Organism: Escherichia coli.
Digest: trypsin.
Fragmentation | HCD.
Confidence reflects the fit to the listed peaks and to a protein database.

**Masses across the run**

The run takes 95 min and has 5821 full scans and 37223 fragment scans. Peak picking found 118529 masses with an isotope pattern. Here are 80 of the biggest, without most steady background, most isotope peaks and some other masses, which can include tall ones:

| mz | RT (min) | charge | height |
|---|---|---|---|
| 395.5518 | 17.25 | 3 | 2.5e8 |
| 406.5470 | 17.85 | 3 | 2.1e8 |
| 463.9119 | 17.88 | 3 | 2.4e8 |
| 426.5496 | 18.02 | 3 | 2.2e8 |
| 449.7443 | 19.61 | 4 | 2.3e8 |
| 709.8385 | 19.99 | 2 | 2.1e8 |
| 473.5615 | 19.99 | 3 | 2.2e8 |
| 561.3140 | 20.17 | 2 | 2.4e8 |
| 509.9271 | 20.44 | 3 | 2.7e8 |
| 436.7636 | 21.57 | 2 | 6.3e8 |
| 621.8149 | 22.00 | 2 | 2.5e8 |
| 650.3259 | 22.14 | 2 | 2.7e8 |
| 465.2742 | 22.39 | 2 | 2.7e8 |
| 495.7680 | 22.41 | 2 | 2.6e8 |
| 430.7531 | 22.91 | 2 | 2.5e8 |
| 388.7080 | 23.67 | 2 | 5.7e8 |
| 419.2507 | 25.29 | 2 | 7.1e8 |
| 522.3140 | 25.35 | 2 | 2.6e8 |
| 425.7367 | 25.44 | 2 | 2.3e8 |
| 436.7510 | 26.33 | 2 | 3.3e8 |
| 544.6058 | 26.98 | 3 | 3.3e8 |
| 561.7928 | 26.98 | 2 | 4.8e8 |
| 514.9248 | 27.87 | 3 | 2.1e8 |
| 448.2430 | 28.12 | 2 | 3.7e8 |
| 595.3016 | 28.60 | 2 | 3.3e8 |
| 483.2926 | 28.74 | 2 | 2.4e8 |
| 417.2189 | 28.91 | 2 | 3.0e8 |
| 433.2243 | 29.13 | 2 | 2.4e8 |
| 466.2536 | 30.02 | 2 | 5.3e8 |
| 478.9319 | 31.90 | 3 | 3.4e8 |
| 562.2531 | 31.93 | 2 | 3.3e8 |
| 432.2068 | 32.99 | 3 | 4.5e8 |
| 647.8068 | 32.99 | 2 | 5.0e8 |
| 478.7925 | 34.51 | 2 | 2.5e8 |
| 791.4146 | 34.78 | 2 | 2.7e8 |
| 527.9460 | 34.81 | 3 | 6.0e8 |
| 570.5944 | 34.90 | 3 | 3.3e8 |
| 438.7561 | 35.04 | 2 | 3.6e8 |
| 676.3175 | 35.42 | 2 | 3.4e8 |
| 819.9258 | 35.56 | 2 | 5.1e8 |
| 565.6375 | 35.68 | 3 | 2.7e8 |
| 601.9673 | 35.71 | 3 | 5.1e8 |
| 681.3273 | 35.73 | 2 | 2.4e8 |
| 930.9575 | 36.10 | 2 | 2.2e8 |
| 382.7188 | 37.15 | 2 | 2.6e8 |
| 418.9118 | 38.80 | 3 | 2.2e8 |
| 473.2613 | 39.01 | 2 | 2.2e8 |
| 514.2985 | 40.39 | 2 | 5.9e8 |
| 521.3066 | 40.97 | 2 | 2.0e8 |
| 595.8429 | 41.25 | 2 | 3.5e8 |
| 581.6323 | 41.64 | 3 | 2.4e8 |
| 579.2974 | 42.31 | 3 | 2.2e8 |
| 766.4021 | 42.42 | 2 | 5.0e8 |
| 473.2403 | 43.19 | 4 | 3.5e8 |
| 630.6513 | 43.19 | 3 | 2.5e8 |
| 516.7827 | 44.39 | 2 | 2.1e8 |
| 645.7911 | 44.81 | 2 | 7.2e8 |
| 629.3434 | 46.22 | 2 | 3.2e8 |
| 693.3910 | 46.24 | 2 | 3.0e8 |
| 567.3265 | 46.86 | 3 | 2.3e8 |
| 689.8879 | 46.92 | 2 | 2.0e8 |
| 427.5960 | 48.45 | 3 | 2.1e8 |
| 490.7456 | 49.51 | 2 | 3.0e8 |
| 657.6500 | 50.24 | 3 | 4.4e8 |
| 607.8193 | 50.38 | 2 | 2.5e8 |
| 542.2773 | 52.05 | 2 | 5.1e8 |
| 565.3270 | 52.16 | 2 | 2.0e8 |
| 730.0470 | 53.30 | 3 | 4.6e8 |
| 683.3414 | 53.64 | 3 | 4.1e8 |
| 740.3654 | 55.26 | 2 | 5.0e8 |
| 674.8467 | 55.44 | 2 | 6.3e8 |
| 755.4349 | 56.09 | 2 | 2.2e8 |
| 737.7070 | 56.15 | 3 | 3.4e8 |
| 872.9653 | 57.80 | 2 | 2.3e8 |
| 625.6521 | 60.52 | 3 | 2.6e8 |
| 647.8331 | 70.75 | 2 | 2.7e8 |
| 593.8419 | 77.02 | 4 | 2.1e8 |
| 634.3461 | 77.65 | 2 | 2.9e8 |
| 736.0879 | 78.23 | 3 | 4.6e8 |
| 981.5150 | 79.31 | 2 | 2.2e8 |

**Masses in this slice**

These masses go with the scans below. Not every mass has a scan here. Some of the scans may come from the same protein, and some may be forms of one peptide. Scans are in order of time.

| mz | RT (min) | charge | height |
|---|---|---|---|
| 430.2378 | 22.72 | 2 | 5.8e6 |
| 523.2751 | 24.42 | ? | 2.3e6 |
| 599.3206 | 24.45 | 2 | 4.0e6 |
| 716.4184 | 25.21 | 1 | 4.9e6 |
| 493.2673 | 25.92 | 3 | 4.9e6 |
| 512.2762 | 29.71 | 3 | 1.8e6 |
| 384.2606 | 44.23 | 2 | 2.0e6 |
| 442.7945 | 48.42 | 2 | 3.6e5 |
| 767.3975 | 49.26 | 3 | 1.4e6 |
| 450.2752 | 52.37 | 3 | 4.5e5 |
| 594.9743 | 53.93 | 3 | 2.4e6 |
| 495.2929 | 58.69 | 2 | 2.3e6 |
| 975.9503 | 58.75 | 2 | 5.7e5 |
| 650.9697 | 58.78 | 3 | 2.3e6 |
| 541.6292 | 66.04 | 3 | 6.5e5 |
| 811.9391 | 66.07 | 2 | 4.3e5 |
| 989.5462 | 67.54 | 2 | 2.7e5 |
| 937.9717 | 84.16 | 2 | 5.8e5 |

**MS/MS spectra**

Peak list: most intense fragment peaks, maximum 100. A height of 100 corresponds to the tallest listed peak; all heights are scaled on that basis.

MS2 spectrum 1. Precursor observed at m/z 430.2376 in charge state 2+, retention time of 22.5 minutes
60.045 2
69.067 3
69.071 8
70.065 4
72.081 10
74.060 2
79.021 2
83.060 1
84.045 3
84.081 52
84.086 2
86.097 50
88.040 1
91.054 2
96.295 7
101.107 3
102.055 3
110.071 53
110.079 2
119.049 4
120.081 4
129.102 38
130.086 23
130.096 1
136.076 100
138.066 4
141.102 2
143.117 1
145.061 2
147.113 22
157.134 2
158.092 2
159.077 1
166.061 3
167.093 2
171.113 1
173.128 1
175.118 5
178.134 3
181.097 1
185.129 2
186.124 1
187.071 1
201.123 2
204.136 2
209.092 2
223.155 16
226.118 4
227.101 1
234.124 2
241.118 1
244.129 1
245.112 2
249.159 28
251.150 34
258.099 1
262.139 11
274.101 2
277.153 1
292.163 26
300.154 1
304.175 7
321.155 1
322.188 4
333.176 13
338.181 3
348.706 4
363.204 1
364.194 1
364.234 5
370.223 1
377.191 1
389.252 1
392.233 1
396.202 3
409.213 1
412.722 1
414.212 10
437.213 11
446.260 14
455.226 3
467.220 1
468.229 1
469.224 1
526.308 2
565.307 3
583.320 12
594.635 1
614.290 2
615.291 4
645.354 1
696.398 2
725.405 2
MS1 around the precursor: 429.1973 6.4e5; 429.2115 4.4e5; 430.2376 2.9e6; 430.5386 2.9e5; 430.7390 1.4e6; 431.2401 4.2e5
Candidate: YLHLADK 99%
Protein: Protein tas (tas, P0A9T4)
Explained peaks: 147.113 y1, 262.139 y2, 333.176 y3, 446.260 y4, 583.320 y5, 292.163 y5²⁺, 696.398 y6, 348.706 y6²⁺, 277.153 b2, 414.212 b3, 129.102 y1-H2O, 130.086 y1-NH3, 244.129 y2-H2O, 245.112 y2-NH3, 565.307 y5-H2O, 396.202 b3-H2O, 249.159 a2, 157.134 int(LA-CO), 159.077 int(AD-CO), 185.129 int(LA), 187.071 int(AD), 223.155 int(LH-CO), 251.150 int(LH), 300.154 int(LAD), 322.188 int(HLA), 364.234 int(LHL), 437.213 int(HLAD), 84.081 Imm-K-NH3, 86.097 Imm-L/I, 88.040 Imm-D, 101.107 Imm-K, 110.071 Imm-H, 136.076 Imm-Y

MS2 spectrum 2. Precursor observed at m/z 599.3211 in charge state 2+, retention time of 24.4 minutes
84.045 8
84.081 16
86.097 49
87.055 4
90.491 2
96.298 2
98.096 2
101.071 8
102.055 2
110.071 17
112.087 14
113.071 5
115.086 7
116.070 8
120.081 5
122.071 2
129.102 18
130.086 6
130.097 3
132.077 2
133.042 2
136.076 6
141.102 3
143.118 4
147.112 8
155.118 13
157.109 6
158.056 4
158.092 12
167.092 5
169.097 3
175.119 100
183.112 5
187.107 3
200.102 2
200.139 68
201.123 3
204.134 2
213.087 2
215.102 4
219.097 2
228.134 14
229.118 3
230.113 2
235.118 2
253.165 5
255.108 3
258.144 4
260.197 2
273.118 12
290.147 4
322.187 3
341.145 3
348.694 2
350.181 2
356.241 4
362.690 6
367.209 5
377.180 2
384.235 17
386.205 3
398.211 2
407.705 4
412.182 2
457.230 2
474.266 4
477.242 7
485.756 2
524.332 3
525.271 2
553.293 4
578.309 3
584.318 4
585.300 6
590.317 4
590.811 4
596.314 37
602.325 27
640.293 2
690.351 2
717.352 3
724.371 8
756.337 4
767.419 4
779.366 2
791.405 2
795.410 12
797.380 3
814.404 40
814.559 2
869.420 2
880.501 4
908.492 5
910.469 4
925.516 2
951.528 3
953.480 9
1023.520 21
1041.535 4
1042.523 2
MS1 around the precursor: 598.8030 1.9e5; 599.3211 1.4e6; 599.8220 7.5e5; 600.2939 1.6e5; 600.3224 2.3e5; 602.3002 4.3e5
Candidate: (cam)-GIRPDQALDR 70%
Protein: Protein tas (tas, P0A9T4), if the peptide is right
Explained peaks: 175.119 y1, 290.147 y2, 474.266 y4, 602.325 y5, 717.352 y6, 814.404 y7, 407.705 y7²⁺, 485.756 y8²⁺, 228.134 b2, 384.235 b3, 596.314 b5, 724.371 b6, 362.690 b6²⁺, 795.410 b7, 398.211 b7²⁺, 908.492 b8, 1023.520 b9, 157.109 y1-H2O, 158.092 y1-NH3, 273.118 y2-NH3, 386.205 y3-NH3, 584.318 y5-H2O, 585.300 y5-NH3, 797.380 y7-NH3, 953.480 y8-NH3, 477.242 y8-NH3²⁺, 367.209 b3-NH3, 578.309 b5-H2O, 87.055 a1, 200.139 a2, 356.241 a3, 767.419 a7, 880.501 a8, 590.317 p-H2O²⁺, 590.811 p-NH3²⁺, 200.102 int(QA), 201.123 int(LD-CO), 213.087 int(PD), 229.118 int(LD), 341.145 int(PDQ), 412.182 int(PDQA), 640.293 int(PDQALD), 84.045 Imm-Q-NH3, 86.097 Imm-L/I, 101.071 Imm-Q, 112.087 Imm-R-NH3

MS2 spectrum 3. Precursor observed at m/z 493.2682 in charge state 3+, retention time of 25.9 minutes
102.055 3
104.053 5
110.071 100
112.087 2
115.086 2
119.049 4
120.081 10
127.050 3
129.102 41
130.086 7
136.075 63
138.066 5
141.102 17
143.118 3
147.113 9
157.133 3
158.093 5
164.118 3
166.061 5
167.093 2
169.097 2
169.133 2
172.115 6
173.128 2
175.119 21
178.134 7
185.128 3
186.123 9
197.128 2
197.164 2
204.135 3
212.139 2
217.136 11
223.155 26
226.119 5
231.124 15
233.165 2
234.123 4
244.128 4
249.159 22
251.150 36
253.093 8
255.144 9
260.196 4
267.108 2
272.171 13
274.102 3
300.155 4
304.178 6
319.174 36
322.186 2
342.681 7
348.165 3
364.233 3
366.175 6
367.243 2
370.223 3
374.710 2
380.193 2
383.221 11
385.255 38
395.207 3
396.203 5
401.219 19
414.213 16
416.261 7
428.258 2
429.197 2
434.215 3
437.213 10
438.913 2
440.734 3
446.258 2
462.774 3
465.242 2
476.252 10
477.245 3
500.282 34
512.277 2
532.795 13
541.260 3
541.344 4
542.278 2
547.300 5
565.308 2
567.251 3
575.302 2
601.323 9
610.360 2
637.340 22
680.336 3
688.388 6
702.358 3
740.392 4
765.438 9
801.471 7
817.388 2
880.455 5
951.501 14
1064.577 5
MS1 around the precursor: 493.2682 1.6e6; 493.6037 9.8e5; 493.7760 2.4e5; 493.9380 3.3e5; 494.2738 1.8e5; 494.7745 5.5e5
Relative to scan 1, this peptide measures about 618.32 Da heavier. Recurring here: that scan's b3. Shifted by that mass, divided by the ion's charge: that scan's y1 to 765.438 (y6 here), y2 to 880.455 (y7 here), y3 to 951.501 (y8 here), y4 to 1064.577 (y9 here), y5²⁺ to 601.323 (y10²⁺ here).
Candidate: YLHLADKHDLPR 99%
Protein: Protein tas (tas, P0A9T4)
Explained peaks: 175.119 y1, 272.171 y2, 385.255 y3, 500.282 y4, 637.340 y5, 319.174 y5²⁺, 765.438 y6, 383.221 y6²⁺, 880.455 y7, 440.734 y7²⁺, 951.501 y8, 476.252 y8²⁺, 1064.577 y9, 532.795 y9²⁺, 601.323 y10²⁺, 401.219 y10³⁺, 438.913 y11³⁺, 414.213 b3, 158.093 y1-NH3, 255.144 y2-NH3, 367.243 y3-H2O, 374.710 y6-NH3²⁺, 396.203 b3-H2O, 249.159 a2, 157.133 int(LA-CO), 185.128 int(LA), 223.155 int(LH-CO), 244.128 int(DK), 251.150 int(LH), 253.093 int(HD), 300.155 int(LAD), 322.186 int(HLA), 364.233 int(LHL), 366.175 int(HDL), 437.213 int(HLAD), 110.071 Imm-H, 112.087 Imm-R-NH3, 136.075 Imm-Y

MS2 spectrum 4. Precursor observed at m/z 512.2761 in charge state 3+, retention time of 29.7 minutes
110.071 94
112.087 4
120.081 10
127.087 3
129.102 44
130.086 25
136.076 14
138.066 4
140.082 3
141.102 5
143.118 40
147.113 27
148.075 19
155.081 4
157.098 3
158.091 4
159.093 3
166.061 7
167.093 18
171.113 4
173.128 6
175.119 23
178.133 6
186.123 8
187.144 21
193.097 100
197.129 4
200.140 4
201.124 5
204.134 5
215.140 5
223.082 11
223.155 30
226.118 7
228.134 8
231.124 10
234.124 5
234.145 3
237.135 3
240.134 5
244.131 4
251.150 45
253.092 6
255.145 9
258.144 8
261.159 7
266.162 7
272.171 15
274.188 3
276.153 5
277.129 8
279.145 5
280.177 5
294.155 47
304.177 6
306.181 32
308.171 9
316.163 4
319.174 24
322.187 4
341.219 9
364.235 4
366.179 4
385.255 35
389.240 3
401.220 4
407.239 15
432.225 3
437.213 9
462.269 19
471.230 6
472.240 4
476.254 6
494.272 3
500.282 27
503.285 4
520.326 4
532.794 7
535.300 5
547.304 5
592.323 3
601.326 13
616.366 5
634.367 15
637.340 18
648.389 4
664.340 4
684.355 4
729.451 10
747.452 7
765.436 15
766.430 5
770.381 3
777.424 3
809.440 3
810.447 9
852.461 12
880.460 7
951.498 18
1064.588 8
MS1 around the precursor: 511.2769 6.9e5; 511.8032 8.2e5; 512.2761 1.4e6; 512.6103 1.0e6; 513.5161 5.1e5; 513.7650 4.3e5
Against scan 3, the neutral mass is about 57.02 Da heavier. The peaks in common include scan 3's y6, y7, y8, y8²⁺, y9, y9²⁺, y10²⁺ and y10³⁺. Moved by the same mass: scan 3's b3 to 471.230.
Candidate: (cam)-YLHLADKHDLPR 70%
Protein: Protein tas (tas, P0A9T4), if the peptide is right
Explained peaks: 175.119 y1, 272.171 y2, 385.255 y3, 500.282 y4, 637.340 y5, 319.174 y5²⁺, 765.436 y6, 880.460 y7, 951.498 y8, 476.254 y8²⁺, 1064.588 y9, 532.794 y9²⁺, 601.326 y10²⁺, 401.220 y10³⁺, 471.230 b3, 770.381 b6, 158.091 y1-NH3, 255.145 y2-NH3, 432.225 y7-NH3²⁺, 592.323 y10-H2O²⁺, 316.163 b2-H2O, 193.097 a1, 306.181 a2, 223.155 int(LH-CO), 244.131 int(DK), 251.150 int(LH), 253.092 int(HD), 266.162 int(KH), 322.187 int(HLA), 364.235 int(LHL), 366.179 int(HDL), 437.213 int(HLAD), 494.272 int(KHDL), 110.071 Imm-H, 112.087 Imm-R-NH3, 136.076 Imm-Y

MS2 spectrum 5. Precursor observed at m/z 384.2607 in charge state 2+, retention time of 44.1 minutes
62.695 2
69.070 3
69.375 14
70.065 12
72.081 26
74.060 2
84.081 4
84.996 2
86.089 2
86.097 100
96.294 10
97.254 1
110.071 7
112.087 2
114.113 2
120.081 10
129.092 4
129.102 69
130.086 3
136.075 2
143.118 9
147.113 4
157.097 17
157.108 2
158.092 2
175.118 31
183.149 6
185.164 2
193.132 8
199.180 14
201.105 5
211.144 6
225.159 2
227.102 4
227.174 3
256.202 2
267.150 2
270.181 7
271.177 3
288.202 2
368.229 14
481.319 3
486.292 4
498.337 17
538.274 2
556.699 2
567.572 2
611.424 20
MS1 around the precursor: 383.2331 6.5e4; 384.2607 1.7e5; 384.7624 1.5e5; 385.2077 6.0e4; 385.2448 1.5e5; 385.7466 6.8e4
Candidate: GVILPLR 90%
Protein: Ferrochelatase (hemH, Q8XD39)
Explained peaks: 175.118 y1, 288.202 y2, 498.337 y4, 611.424 y5, 157.097 b2, 270.181 b3, 157.108 y1-H2O, 158.092 y1-NH3, 271.177 y2-NH3, 368.229 y3-NH3, 129.102 a2, 183.149 int(LP-CO), 199.180 int(IL-CO), 211.144 int(LP), 227.174 int(IL), 70.065 Imm-P, 72.081 Imm-V, 86.097 Imm-L/I, 112.087 Imm-R-NH3

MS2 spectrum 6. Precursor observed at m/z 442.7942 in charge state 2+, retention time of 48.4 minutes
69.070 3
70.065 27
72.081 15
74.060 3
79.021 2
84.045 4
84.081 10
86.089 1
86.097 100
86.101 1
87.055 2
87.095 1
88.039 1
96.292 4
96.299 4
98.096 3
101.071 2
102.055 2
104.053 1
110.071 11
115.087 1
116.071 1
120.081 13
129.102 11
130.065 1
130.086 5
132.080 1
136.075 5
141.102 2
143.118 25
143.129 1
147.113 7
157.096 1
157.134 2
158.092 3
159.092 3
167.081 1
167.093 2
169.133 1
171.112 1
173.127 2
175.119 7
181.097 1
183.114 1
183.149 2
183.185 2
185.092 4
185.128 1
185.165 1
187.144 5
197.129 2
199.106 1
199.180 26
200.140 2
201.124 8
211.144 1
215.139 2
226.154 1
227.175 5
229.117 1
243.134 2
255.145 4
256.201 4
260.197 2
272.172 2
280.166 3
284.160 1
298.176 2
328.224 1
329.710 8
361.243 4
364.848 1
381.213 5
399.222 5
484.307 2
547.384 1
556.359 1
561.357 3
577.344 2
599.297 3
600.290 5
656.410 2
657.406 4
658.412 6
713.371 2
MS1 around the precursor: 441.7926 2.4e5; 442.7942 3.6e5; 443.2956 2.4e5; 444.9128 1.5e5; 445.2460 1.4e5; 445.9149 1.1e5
Candidate: ILPSITLK 95%
Protein: Protease 3 (ptrA, Q8X6M8)
Explained peaks: 147.113 y1, 260.197 y2, 361.243 y3, 561.357 y5, 658.412 y6, 329.710 y6²⁺, 227.175 b2, 129.102 y1-H2O, 130.086 y1-NH3, 199.180 a2, 157.096 int(PS-CO), 167.081 int(PS-H2O), 173.127 int(SI-CO), 183.114 int(SI-H2O), 183.149 int(LP-CO), 185.092 int(PS), 187.144 int(IT-CO), 197.129 int(IT-H2O), 201.124 int(SI), 211.144 int(LP), 215.139 int(IT), 280.166 int(LPS-H2O), 298.176 int(LPS), 328.224 int(ITL), 399.222 int(PSIT), 70.065 Imm-P, 74.060 Imm-T, 84.081 Imm-K-NH3, 86.097 Imm-L/I

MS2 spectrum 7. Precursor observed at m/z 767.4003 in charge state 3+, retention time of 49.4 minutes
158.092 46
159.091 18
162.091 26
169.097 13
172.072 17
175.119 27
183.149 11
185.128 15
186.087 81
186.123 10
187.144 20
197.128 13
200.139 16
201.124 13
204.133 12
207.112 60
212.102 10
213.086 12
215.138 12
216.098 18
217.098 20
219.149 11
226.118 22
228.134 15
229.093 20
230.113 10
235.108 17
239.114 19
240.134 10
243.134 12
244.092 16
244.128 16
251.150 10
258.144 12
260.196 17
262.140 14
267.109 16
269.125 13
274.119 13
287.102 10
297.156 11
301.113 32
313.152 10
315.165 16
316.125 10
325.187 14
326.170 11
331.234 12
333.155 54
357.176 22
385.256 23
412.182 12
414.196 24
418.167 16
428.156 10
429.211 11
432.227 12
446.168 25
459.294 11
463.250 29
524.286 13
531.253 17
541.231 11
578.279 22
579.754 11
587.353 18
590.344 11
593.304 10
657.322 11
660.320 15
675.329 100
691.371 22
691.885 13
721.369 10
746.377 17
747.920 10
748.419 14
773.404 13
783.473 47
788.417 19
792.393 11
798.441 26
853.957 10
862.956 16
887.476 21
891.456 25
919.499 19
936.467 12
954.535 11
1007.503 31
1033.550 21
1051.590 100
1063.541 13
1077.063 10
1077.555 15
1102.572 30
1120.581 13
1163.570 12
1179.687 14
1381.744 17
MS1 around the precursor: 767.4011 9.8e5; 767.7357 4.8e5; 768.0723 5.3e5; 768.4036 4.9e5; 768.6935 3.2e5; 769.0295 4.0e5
Candidate: FSGGNLETLSDKPGNPVQQALK 99%
Protein: Protease 3 (ptrA, Q8X6M8)
Explained peaks: 260.196 y2, 331.234 y3, 459.294 y4, 587.353 y5, 783.473 y7, 954.535 y9, 1051.590 y10, 1179.687 y11, 590.344 y11²⁺, 1381.744 y13, 691.371 y13²⁺, 747.920 y14²⁺, 798.441 y15²⁺, 862.956 y16²⁺, 919.499 y17²⁺, 1033.550 y20²⁺, 1077.063 y21²⁺, 235.108 b2, 1077.555 b21²⁺, 853.957 y16-H2O²⁺, 217.098 b2-H2O, 274.119 b3-H2O, 446.168 b5-NH3, 207.112 a2, 229.093 int(GGN), 269.125 int(PGN), 316.125 int(SGGN), 325.187 int(PVQ), 357.176 int(NLE), 414.196 int(GNLE), 524.286 int(PVQQA), 593.304 int(PGNPVQ), 748.419 y14²⁺ 13C

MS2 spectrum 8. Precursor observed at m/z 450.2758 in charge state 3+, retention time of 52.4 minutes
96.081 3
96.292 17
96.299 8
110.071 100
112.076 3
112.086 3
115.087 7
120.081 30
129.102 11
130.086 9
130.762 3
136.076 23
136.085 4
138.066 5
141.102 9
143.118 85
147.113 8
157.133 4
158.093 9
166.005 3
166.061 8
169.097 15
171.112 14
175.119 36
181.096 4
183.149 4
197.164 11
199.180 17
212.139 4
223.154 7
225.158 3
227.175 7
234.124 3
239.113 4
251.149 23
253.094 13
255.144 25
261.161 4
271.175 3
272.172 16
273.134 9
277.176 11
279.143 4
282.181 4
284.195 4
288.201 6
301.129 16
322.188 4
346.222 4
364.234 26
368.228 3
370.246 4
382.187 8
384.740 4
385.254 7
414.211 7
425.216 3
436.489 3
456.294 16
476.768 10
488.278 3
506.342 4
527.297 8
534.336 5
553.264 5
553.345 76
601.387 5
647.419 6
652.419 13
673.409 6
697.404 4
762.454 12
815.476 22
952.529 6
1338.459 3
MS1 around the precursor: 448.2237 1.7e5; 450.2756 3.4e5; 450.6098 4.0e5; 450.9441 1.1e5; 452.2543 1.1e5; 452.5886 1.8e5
Candidate: GIIIHYVPALPR 99%
Protein: Protease 3 (ptrA, Q8X6M8)
Explained peaks: 175.119 y1, 272.172 y2, 385.254 y3, 456.294 y4, 553.345 y5, 277.176 y5²⁺, 652.419 y6, 815.476 y7, 952.529 y8, 476.768 y8²⁺, 171.112 b2, 284.195 b3, 534.336 b5, 697.404 b6, 158.093 y1-NH3, 255.144 y2-NH3, 368.228 y3-NH3, 143.118 a2, 506.342 a5, 141.102 int(PA-CO), 169.097 int(PA), 199.180 int(II-CO), 223.154 int(IH-CO), 227.175 int(II), 251.149 int(IH), 273.134 int(HY-CO), 282.181 int(PAL), 301.129 int(HY), 364.234 int(IIH), 414.211 int(IHY), 527.297 int(IIHY), 110.071 Imm-H, 112.086 Imm-R-NH3, 136.076 Imm-Y

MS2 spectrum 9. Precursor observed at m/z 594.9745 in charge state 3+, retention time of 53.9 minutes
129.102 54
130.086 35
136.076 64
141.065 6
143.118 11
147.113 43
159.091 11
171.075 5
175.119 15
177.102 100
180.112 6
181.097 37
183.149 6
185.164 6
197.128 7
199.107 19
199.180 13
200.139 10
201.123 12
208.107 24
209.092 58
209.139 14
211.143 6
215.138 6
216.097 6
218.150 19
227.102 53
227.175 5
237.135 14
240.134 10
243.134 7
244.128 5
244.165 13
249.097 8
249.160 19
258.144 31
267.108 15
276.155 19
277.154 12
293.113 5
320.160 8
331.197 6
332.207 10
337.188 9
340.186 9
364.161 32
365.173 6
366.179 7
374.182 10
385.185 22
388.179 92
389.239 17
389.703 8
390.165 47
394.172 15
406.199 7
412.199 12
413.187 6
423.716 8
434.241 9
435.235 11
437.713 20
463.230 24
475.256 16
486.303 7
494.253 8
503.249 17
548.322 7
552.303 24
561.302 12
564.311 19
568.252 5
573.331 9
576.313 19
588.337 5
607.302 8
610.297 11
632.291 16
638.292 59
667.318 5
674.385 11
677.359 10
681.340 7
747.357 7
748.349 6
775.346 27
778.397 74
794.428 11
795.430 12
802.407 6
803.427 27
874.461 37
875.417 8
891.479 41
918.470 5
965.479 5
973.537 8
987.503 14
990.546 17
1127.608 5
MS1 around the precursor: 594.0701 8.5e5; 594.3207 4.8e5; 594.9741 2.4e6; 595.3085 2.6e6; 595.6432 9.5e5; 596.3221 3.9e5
Candidate: QPGFPEHVLPEYLEK 99%
Protein: tRNA-cytidine(32) 2-sulfurtransferase (ttcA, Q8X8Q5)
Explained peaks: 147.113 y1, 276.155 y2, 389.239 y3, 552.303 y4, 681.340 y5, 778.397 y6, 389.703 y6²⁺, 891.479 y7, 990.546 y8, 1127.608 y9, 564.311 y9²⁺, 677.359 y11²⁺, 129.102 y1-H2O, 130.086 y1-NH3, 258.144 y2-H2O, 874.461 y7-NH3, 208.107 b2-H2O, 209.092 b2-NH3, 412.199 b4-H2O, 638.292 b6-H2O, 775.346 b7-H2O, 388.179 b7-H2O²⁺, 437.713 b8-H2O²⁺, 987.503 b9-H2O, 494.253 b9-H2O²⁺, 607.302 b11-H2O²⁺, 183.149 int(LP-CO), 199.107 int(PE-CO), 209.139 int(HV-CO), 211.143 int(LP), 215.138 int(LE-CO), 227.102 int(PE), 237.135 int(HV), 243.134 int(LE), 249.097 int(EH-H2O), 249.160 int(YL-CO), 267.108 int(EH), 277.154 int(YL), 293.113 int(EY), 340.186 int(LPE), 364.161 int(PEH), 366.179 int(EHV), 390.165 int(PEY), 406.199 int(EYL), 463.230 int(PEHV), 503.249 int(LPEY), 576.313 int(PEHVL), 632.291 int(PEYLE), 136.076 Imm-Y

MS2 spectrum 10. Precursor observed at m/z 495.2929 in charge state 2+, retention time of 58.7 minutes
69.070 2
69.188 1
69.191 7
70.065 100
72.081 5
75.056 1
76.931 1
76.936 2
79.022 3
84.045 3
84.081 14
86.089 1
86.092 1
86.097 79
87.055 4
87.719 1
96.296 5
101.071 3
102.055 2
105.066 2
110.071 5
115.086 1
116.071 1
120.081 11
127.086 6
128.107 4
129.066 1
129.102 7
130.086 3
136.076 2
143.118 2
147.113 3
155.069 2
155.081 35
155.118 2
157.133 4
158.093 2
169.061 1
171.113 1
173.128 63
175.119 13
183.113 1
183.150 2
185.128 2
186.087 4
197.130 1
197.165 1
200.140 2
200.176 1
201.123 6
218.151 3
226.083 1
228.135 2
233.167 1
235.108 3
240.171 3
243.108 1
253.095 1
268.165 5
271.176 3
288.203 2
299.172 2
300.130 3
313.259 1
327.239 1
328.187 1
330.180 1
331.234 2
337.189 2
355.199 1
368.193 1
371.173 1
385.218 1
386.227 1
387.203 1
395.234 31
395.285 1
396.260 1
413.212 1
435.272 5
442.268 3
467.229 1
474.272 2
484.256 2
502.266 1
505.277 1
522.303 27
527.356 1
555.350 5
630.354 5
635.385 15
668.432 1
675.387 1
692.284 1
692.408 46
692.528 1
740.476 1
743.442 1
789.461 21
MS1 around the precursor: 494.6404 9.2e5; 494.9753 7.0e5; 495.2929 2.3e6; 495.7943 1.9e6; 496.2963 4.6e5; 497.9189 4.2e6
Candidate: SIPGISFIR 99%
Protein: Ferrochelatase (hemH, Q8XD39)
Explained peaks: 175.119 y1, 288.203 y2, 435.272 y3, 522.303 y4, 635.385 y5, 692.408 y6, 789.461 y7, 395.234 y7²⁺, 201.123 b2, 355.199 b4, 158.093 y1-NH3, 271.176 y2-NH3, 505.277 y4-NH3, 675.387 y6-NH3, 386.227 y7-H2O²⁺, 183.113 b2-H2O, 337.189 b4-H2O, 173.128 a2, 127.086 int(PG-CO), 143.118 int(GI-CO), 155.081 int(PG), 171.113 int(GI), 235.108 int(SF), 268.165 int(IPG), 502.266 int(PGISF), 70.065 Imm-P, 86.097 Imm-L/I, 120.081 Imm-F
Likely also present: KVVDILALGQNIAK (3+), giving 147.113 y1, 218.151 y2, 327.239 b3, 331.234 y3, 442.268 b4, 555.350 b5, 630.354 y6, 668.432 b6, 743.442 y7

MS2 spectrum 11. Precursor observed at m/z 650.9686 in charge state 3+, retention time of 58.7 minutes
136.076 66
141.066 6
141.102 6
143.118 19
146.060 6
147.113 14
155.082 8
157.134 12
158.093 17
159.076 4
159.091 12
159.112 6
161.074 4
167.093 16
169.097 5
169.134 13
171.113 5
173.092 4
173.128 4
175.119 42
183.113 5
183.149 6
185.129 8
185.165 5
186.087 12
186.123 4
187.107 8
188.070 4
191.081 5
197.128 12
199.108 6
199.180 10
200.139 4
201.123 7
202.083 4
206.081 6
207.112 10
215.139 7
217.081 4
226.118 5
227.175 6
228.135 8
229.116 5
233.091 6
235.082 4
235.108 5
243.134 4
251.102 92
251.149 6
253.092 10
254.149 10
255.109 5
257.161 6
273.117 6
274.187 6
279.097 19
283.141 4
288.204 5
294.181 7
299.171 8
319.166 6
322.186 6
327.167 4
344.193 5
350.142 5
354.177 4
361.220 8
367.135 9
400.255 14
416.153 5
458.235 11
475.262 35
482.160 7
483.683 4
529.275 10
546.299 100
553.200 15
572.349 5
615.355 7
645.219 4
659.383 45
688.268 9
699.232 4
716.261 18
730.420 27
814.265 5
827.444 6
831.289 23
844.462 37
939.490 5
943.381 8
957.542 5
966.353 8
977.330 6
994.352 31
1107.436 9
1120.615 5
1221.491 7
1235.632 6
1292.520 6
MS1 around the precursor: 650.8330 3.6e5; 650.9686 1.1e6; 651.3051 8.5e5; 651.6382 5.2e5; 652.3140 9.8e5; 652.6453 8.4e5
Candidate: DYADNHDYINALANSVR 99%
Protein: Ferrochelatase (hemH, Q8XD39)
Explained peaks: 175.119 y1, 274.187 y2, 361.220 y3, 475.262 y4, 546.299 y5, 659.383 y6, 730.420 y7, 844.462 y8, 957.542 y9, 1120.615 y10, 1235.632 y11, 279.097 b2, 716.261 b6, 831.289 b7, 416.153 b7²⁺, 994.352 b8, 1107.436 b9, 1221.491 b10, 1292.520 b11, 158.093 y1-NH3, 257.161 y2-NH3, 344.193 y3-NH3, 458.235 y4-NH3, 529.275 y5-NH3, 827.444 y8-NH3, 699.232 b6-NH3, 814.265 b7-NH3, 977.330 b8-NH3, 251.102 a2, 688.268 a6, 966.353 a8, 157.134 int(AL-CO), 159.112 int(SV-CO), 169.097 int(SV-H2O), 185.129 int(AL), 186.087 int(NA), 187.107 int(SV), 200.139 int(IN-CO), 202.083 int(NS), 207.112 int(YA-CO), 228.135 int(IN), 235.108 int(YA), 253.092 int(HD), 255.109 int(ANS-H2O), 273.117 int(ANS), 299.171 int(INA), 367.135 int(DNH), 482.160 int(DNHD), 136.076 Imm-Y

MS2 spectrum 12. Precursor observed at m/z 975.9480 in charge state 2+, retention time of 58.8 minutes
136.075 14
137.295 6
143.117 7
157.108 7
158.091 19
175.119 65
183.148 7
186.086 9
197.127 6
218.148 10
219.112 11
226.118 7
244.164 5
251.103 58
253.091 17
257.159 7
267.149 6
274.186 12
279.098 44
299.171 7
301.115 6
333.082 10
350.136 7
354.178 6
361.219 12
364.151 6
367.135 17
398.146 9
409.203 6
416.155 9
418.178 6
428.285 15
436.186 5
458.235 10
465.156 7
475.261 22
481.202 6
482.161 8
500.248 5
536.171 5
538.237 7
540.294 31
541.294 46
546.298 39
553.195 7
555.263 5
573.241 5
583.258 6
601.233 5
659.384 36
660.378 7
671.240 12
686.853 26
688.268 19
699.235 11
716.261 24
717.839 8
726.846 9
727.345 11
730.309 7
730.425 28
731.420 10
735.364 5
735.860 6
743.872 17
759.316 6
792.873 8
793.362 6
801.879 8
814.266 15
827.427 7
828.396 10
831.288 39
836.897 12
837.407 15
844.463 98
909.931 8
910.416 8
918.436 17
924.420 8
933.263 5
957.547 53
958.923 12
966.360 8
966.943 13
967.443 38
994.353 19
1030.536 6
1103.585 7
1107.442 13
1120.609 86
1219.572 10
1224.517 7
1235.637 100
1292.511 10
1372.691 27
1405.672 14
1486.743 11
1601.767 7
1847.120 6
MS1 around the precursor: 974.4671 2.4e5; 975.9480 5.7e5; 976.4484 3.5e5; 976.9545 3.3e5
Same neutral mass as scan 11, in a different charge state and at about the same time. The peaks in common include scan 11's y4, y5, y6, y7, y8, y9, y10 and y11.
Candidate: DYADNHDYINALANSVR 99%
Protein: Ferrochelatase (hemH, Q8XD39)
Explained peaks: 175.119 y1, 274.186 y2, 361.219 y3, 475.261 y4, 546.298 y5, 659.384 y6, 730.425 y7, 844.463 y8, 957.547 y9, 1120.609 y10, 1235.637 y11, 1372.691 y12, 686.853 y12²⁺, 1486.743 y13, 743.872 y13²⁺, 1601.767 y14, 836.897 y15²⁺, 918.436 y16²⁺, 279.098 b2, 350.136 b3, 465.156 b4, 716.261 b6, 831.288 b7, 994.353 b8, 1107.442 b9, 1292.511 b11, 157.108 y1-H2O, 158.091 y1-NH3, 257.159 y2-NH3, 458.235 y4-NH3, 1103.585 y10-NH3, 735.364 y13-NH3²⁺, 792.873 y14-NH3²⁺, 828.396 y15-NH3²⁺, 909.931 y16-NH3²⁺, 699.235 b6-NH3, 814.266 b7-NH3, 730.309 b13-NH3²⁺, 251.103 a2, 688.268 a6, 966.360 a8, 966.943 p-H2O²⁺, 967.443 p-NH3²⁺, 186.086 int(NA), 253.091 int(HD), 299.171 int(INA), 301.115 int(ADN), 367.135 int(DNH), 416.155 int(HDY), 482.161 int(DNHD), 136.075 Imm-Y, 735.860 y13-NH3²⁺ 13C

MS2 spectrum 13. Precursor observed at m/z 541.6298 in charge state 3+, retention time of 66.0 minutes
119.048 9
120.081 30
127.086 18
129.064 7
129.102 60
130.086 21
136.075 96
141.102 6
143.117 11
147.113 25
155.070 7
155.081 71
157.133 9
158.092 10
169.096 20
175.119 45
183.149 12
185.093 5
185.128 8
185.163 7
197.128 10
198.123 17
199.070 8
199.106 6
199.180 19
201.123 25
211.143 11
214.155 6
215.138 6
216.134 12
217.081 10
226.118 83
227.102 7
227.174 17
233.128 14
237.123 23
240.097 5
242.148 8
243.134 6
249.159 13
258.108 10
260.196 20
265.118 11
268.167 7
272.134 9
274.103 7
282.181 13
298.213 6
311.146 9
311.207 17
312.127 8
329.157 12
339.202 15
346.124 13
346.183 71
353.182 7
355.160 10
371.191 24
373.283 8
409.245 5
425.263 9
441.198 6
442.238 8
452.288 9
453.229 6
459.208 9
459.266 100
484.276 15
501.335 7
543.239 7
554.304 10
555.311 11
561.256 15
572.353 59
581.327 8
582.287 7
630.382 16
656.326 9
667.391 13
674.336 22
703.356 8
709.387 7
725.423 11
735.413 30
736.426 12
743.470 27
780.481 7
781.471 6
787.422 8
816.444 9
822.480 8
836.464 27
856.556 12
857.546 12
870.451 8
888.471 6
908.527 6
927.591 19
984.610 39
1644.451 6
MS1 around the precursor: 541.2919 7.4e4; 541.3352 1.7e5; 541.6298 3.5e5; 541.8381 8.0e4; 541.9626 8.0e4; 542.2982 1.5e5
Candidate: SKTDELITYLIGNR 99%
Protein: Protease 3 (ptrA, Q8X6M8)
Explained peaks: 175.119 y1, 346.183 y3, 459.266 y4, 572.353 y5, 735.413 y6, 836.464 y7, 216.134 b2, 561.256 b5, 674.336 b6, 787.422 b7, 888.471 b8, 158.092 y1-NH3, 272.134 y2-NH3, 329.157 y3-NH3, 442.238 y4-NH3, 198.123 b2-H2O, 199.106 b2-NH3, 543.239 b5-H2O, 656.326 b6-H2O, 870.451 b8-H2O, 346.124 int(TDE), 459.208 int(TDEL), 136.075 Imm-Y

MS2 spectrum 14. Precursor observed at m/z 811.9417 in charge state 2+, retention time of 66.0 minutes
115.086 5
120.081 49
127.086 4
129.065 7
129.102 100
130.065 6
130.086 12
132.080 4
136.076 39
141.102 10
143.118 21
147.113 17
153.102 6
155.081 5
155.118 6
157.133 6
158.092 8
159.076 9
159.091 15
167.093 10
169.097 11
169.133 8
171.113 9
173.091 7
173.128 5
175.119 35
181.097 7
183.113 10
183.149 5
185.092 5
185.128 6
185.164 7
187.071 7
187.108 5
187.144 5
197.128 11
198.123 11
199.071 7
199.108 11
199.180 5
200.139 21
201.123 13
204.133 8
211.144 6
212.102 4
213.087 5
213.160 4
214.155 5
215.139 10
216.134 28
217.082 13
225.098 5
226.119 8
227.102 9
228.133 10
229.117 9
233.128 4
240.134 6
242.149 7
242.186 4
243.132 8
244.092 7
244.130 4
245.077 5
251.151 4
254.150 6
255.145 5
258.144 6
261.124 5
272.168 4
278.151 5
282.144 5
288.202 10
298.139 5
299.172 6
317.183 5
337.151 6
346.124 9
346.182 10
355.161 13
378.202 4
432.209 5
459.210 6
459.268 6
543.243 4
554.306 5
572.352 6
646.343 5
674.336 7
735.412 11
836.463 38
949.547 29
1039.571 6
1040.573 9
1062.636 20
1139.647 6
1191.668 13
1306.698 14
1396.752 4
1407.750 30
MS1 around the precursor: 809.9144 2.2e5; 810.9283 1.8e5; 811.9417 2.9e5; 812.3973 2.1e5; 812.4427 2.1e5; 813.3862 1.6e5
The same neutral mass as scan 13, in a different charge state and at about the same time. Shared peaks include that scan's b2, b6, y1, y3, y4, y5, y6 and y7.
Candidate: SKTDELITYLIGNR 99%
Protein: Protease 3 (ptrA, Q8X6M8)
Explained peaks: 175.119 y1, 346.182 y3, 459.268 y4, 572.352 y5, 735.412 y6, 836.463 y7, 949.547 y8, 1062.636 y9, 1191.668 y10, 1306.698 y11, 1407.750 y12, 216.134 b2, 317.183 b3, 432.209 b4, 674.336 b6, 158.092 y1-NH3, 198.123 b2-H2O, 199.108 b2-NH3, 299.172 b3-H2O, 543.243 b5-H2O, 646.343 a6, 346.124 int(TDE), 378.202 int(ITY), 459.210 int(TDEL), 136.076 Imm-Y

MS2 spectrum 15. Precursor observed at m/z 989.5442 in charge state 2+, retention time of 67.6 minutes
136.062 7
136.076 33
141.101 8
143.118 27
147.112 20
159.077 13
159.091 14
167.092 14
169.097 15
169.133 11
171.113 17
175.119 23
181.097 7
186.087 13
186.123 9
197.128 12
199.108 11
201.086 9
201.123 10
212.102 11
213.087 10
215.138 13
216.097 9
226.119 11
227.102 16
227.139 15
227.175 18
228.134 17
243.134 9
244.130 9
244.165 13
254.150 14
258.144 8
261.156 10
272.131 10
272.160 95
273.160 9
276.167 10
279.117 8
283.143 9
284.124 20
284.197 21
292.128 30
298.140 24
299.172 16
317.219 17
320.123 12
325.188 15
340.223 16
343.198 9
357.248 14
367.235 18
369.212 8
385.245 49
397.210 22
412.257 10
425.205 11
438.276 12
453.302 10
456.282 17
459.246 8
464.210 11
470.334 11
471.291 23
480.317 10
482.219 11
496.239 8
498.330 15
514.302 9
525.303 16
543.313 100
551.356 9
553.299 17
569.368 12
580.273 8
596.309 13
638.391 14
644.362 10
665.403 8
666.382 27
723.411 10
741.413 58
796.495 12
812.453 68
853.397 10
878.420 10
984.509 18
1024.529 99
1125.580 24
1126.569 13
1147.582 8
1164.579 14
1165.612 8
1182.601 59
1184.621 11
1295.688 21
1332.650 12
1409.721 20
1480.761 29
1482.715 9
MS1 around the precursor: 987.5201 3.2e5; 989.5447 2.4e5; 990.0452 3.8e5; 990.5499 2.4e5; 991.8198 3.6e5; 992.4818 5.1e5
Candidate: TGILLANLGTPDAPTPEAVK 99%
Protein: Ferrochelatase (hemH, Q8XD39)
Explained peaks: 147.112 y1, 317.219 y3, 543.313 y5, 644.362 y6, 741.413 y7, 812.453 y8, 1024.529 y10, 1125.580 y11, 1182.601 y12, 1295.688 y13, 1409.721 y14, 1480.761 y15, 159.077 b2, 272.160 b3, 385.245 b4, 498.330 b5, 569.368 b6, 796.495 b8, 525.303 y5-H2O, 723.411 y7-H2O, 1164.579 y12-H2O, 254.150 b3-H2O, 367.235 b4-H2O, 480.317 b5-H2O, 551.356 b6-H2O, 665.403 b7-H2O, 666.382 b7-NH3, 244.165 a3, 357.248 a4, 470.334 a5, 141.101 int(AP-CO), 143.118 int(GI-CO), 169.097 int(AP), 171.113 int(GI), 181.097 int(TP-H2O), 186.087 int(AN), 199.108 int(TP), 201.086 int(EA), 213.087 int(PD), 227.102 int(PE), 227.175 int(IL), 228.134 int(NL), 284.124 int(PDA), 284.197 int(GIL), 298.140 int(PEA), 299.172 int(LAN), 369.212 int(LGTP), 397.210 int(PEAV), 412.257 int(LLAN), 425.205 int(PTPE), 496.239 int(PTPEA)

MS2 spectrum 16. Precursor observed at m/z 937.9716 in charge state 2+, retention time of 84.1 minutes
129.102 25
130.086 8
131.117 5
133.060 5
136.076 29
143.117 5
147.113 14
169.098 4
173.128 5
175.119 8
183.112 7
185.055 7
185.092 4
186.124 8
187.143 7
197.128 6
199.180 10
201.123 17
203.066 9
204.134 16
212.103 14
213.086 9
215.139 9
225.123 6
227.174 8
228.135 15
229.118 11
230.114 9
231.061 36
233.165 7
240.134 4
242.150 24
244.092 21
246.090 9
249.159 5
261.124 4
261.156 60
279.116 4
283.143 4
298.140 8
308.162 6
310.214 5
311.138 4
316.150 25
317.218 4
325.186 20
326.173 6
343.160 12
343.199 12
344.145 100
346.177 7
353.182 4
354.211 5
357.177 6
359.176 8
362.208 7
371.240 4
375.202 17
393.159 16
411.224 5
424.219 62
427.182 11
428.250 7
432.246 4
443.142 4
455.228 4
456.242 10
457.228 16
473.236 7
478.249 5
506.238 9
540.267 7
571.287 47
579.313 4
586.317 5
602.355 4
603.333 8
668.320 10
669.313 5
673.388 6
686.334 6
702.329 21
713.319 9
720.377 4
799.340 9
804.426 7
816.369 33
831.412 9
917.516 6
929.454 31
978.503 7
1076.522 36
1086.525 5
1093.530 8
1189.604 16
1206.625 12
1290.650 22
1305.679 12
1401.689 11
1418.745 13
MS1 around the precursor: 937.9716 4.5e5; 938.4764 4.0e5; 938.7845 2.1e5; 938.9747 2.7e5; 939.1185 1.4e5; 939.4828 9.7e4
Candidate: DDILQTLFLNMFYGGK 99%
Protein: tRNA-cytidine(32) 2-sulfurtransferase (ttcA, Q8X8Q5)
Explained peaks: 147.113 y1, 204.134 y2, 261.156 y3, 424.219 y4, 571.287 y5, 702.329 y6, 816.369 y7, 929.454 y8, 1076.522 y9, 1189.604 y10, 1290.650 y11, 231.061 b2, 344.145 b3, 457.228 b4, 686.334 b6, 129.102 y1-H2O, 130.086 y1-NH3, 186.124 y2-H2O, 799.340 y7-NH3, 1401.689 y12-NH3, 668.320 b6-H2O, 669.313 b6-NH3, 203.066 a2, 316.150 a3, 187.143 int(TL-CO), 197.128 int(TL-H2O), 199.180 int(IL-CO), 212.103 int(QT-H2O), 215.139 int(TL), 227.174 int(IL), 228.135 int(LN), 230.114 int(QT), 242.150 int(LQ), 246.090 int(NM), 279.116 int(MF), 283.143 int(FY-CO), 311.138 int(FY), 325.186 int(LQT-H2O), 343.199 int(LQT), 359.176 int(LNM), 362.208 int(TLF), 375.202 int(FLN), 393.159 int(NMF), 136.076 Imm-Y
Likely also present: DLGGLIVIDFIDMTPVR (2+), giving 175.119 y1, 229.118 b2, 343.160 b4, 371.240 y3, 456.242 b5, 978.503 y8, 1093.530 y9, 1305.679 y11

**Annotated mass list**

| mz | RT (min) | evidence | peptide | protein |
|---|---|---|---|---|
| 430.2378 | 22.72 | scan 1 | YLHLADK | tas |
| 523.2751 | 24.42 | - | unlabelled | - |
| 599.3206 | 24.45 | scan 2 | (cam)-GIRPDQALDR (uncertain) | tas, if the peptide is right |
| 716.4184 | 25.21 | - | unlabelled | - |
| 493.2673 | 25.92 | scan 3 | YLHLADKHDLPR | tas |
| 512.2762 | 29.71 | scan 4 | (cam)-YLHLADKHDLPR (uncertain) | tas, if the peptide is right |
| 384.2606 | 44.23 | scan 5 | GVILPLR | hemH |
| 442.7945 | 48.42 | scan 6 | ILPSITLK | ptrA |
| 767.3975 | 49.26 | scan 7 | FSGGNLETLSDKPGNPVQQALK | ptrA |
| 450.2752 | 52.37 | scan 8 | GIIIHYVPALPR | ptrA |
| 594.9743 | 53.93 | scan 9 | QPGFPEHVLPEYLEK | ttcA |
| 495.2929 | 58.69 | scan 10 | SIPGISFIR | hemH |
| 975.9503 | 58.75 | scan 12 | DYADNHDYINALANSVR | hemH |
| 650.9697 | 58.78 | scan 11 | DYADNHDYINALANSVR | hemH |
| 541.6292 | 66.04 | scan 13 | SKTDELITYLIGNR | ptrA |
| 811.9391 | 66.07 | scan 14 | SKTDELITYLIGNR | ptrA |
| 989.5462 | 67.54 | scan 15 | TGILLANLGTPDAPTPEAVK | hemH |
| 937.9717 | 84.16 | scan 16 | DDILQTLFLNMFYGGK | ttcA |

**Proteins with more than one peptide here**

- Scans 1 and 3: 2 peptides of Protein tas (tas, P0A9T4). These scans cover residues 189-200 of its 346 residues. Scans 2 and 4 may belong here too.
- Scans 5, 10, 11, 12 and 15: 4 peptides of Ferrochelatase (hemH, Q8XD39). These scans cover residues 6-25, 51-57 and 152-177 of its 320 residues.
- Scans 6, 7, 8, 13 and 14: 4 peptides of Protease 3 (ptrA, Q8X6M8). These scans cover residues 198-219, 276-287, 305-318 and 678-685 of its 962 residues.
- Scans 9 and 16: 2 peptides of tRNA-cytidine(32) 2-sulfurtransferase (ttcA, Q8X8Q5). These scans cover residues 81-95 and 152-167 of its 311 residues.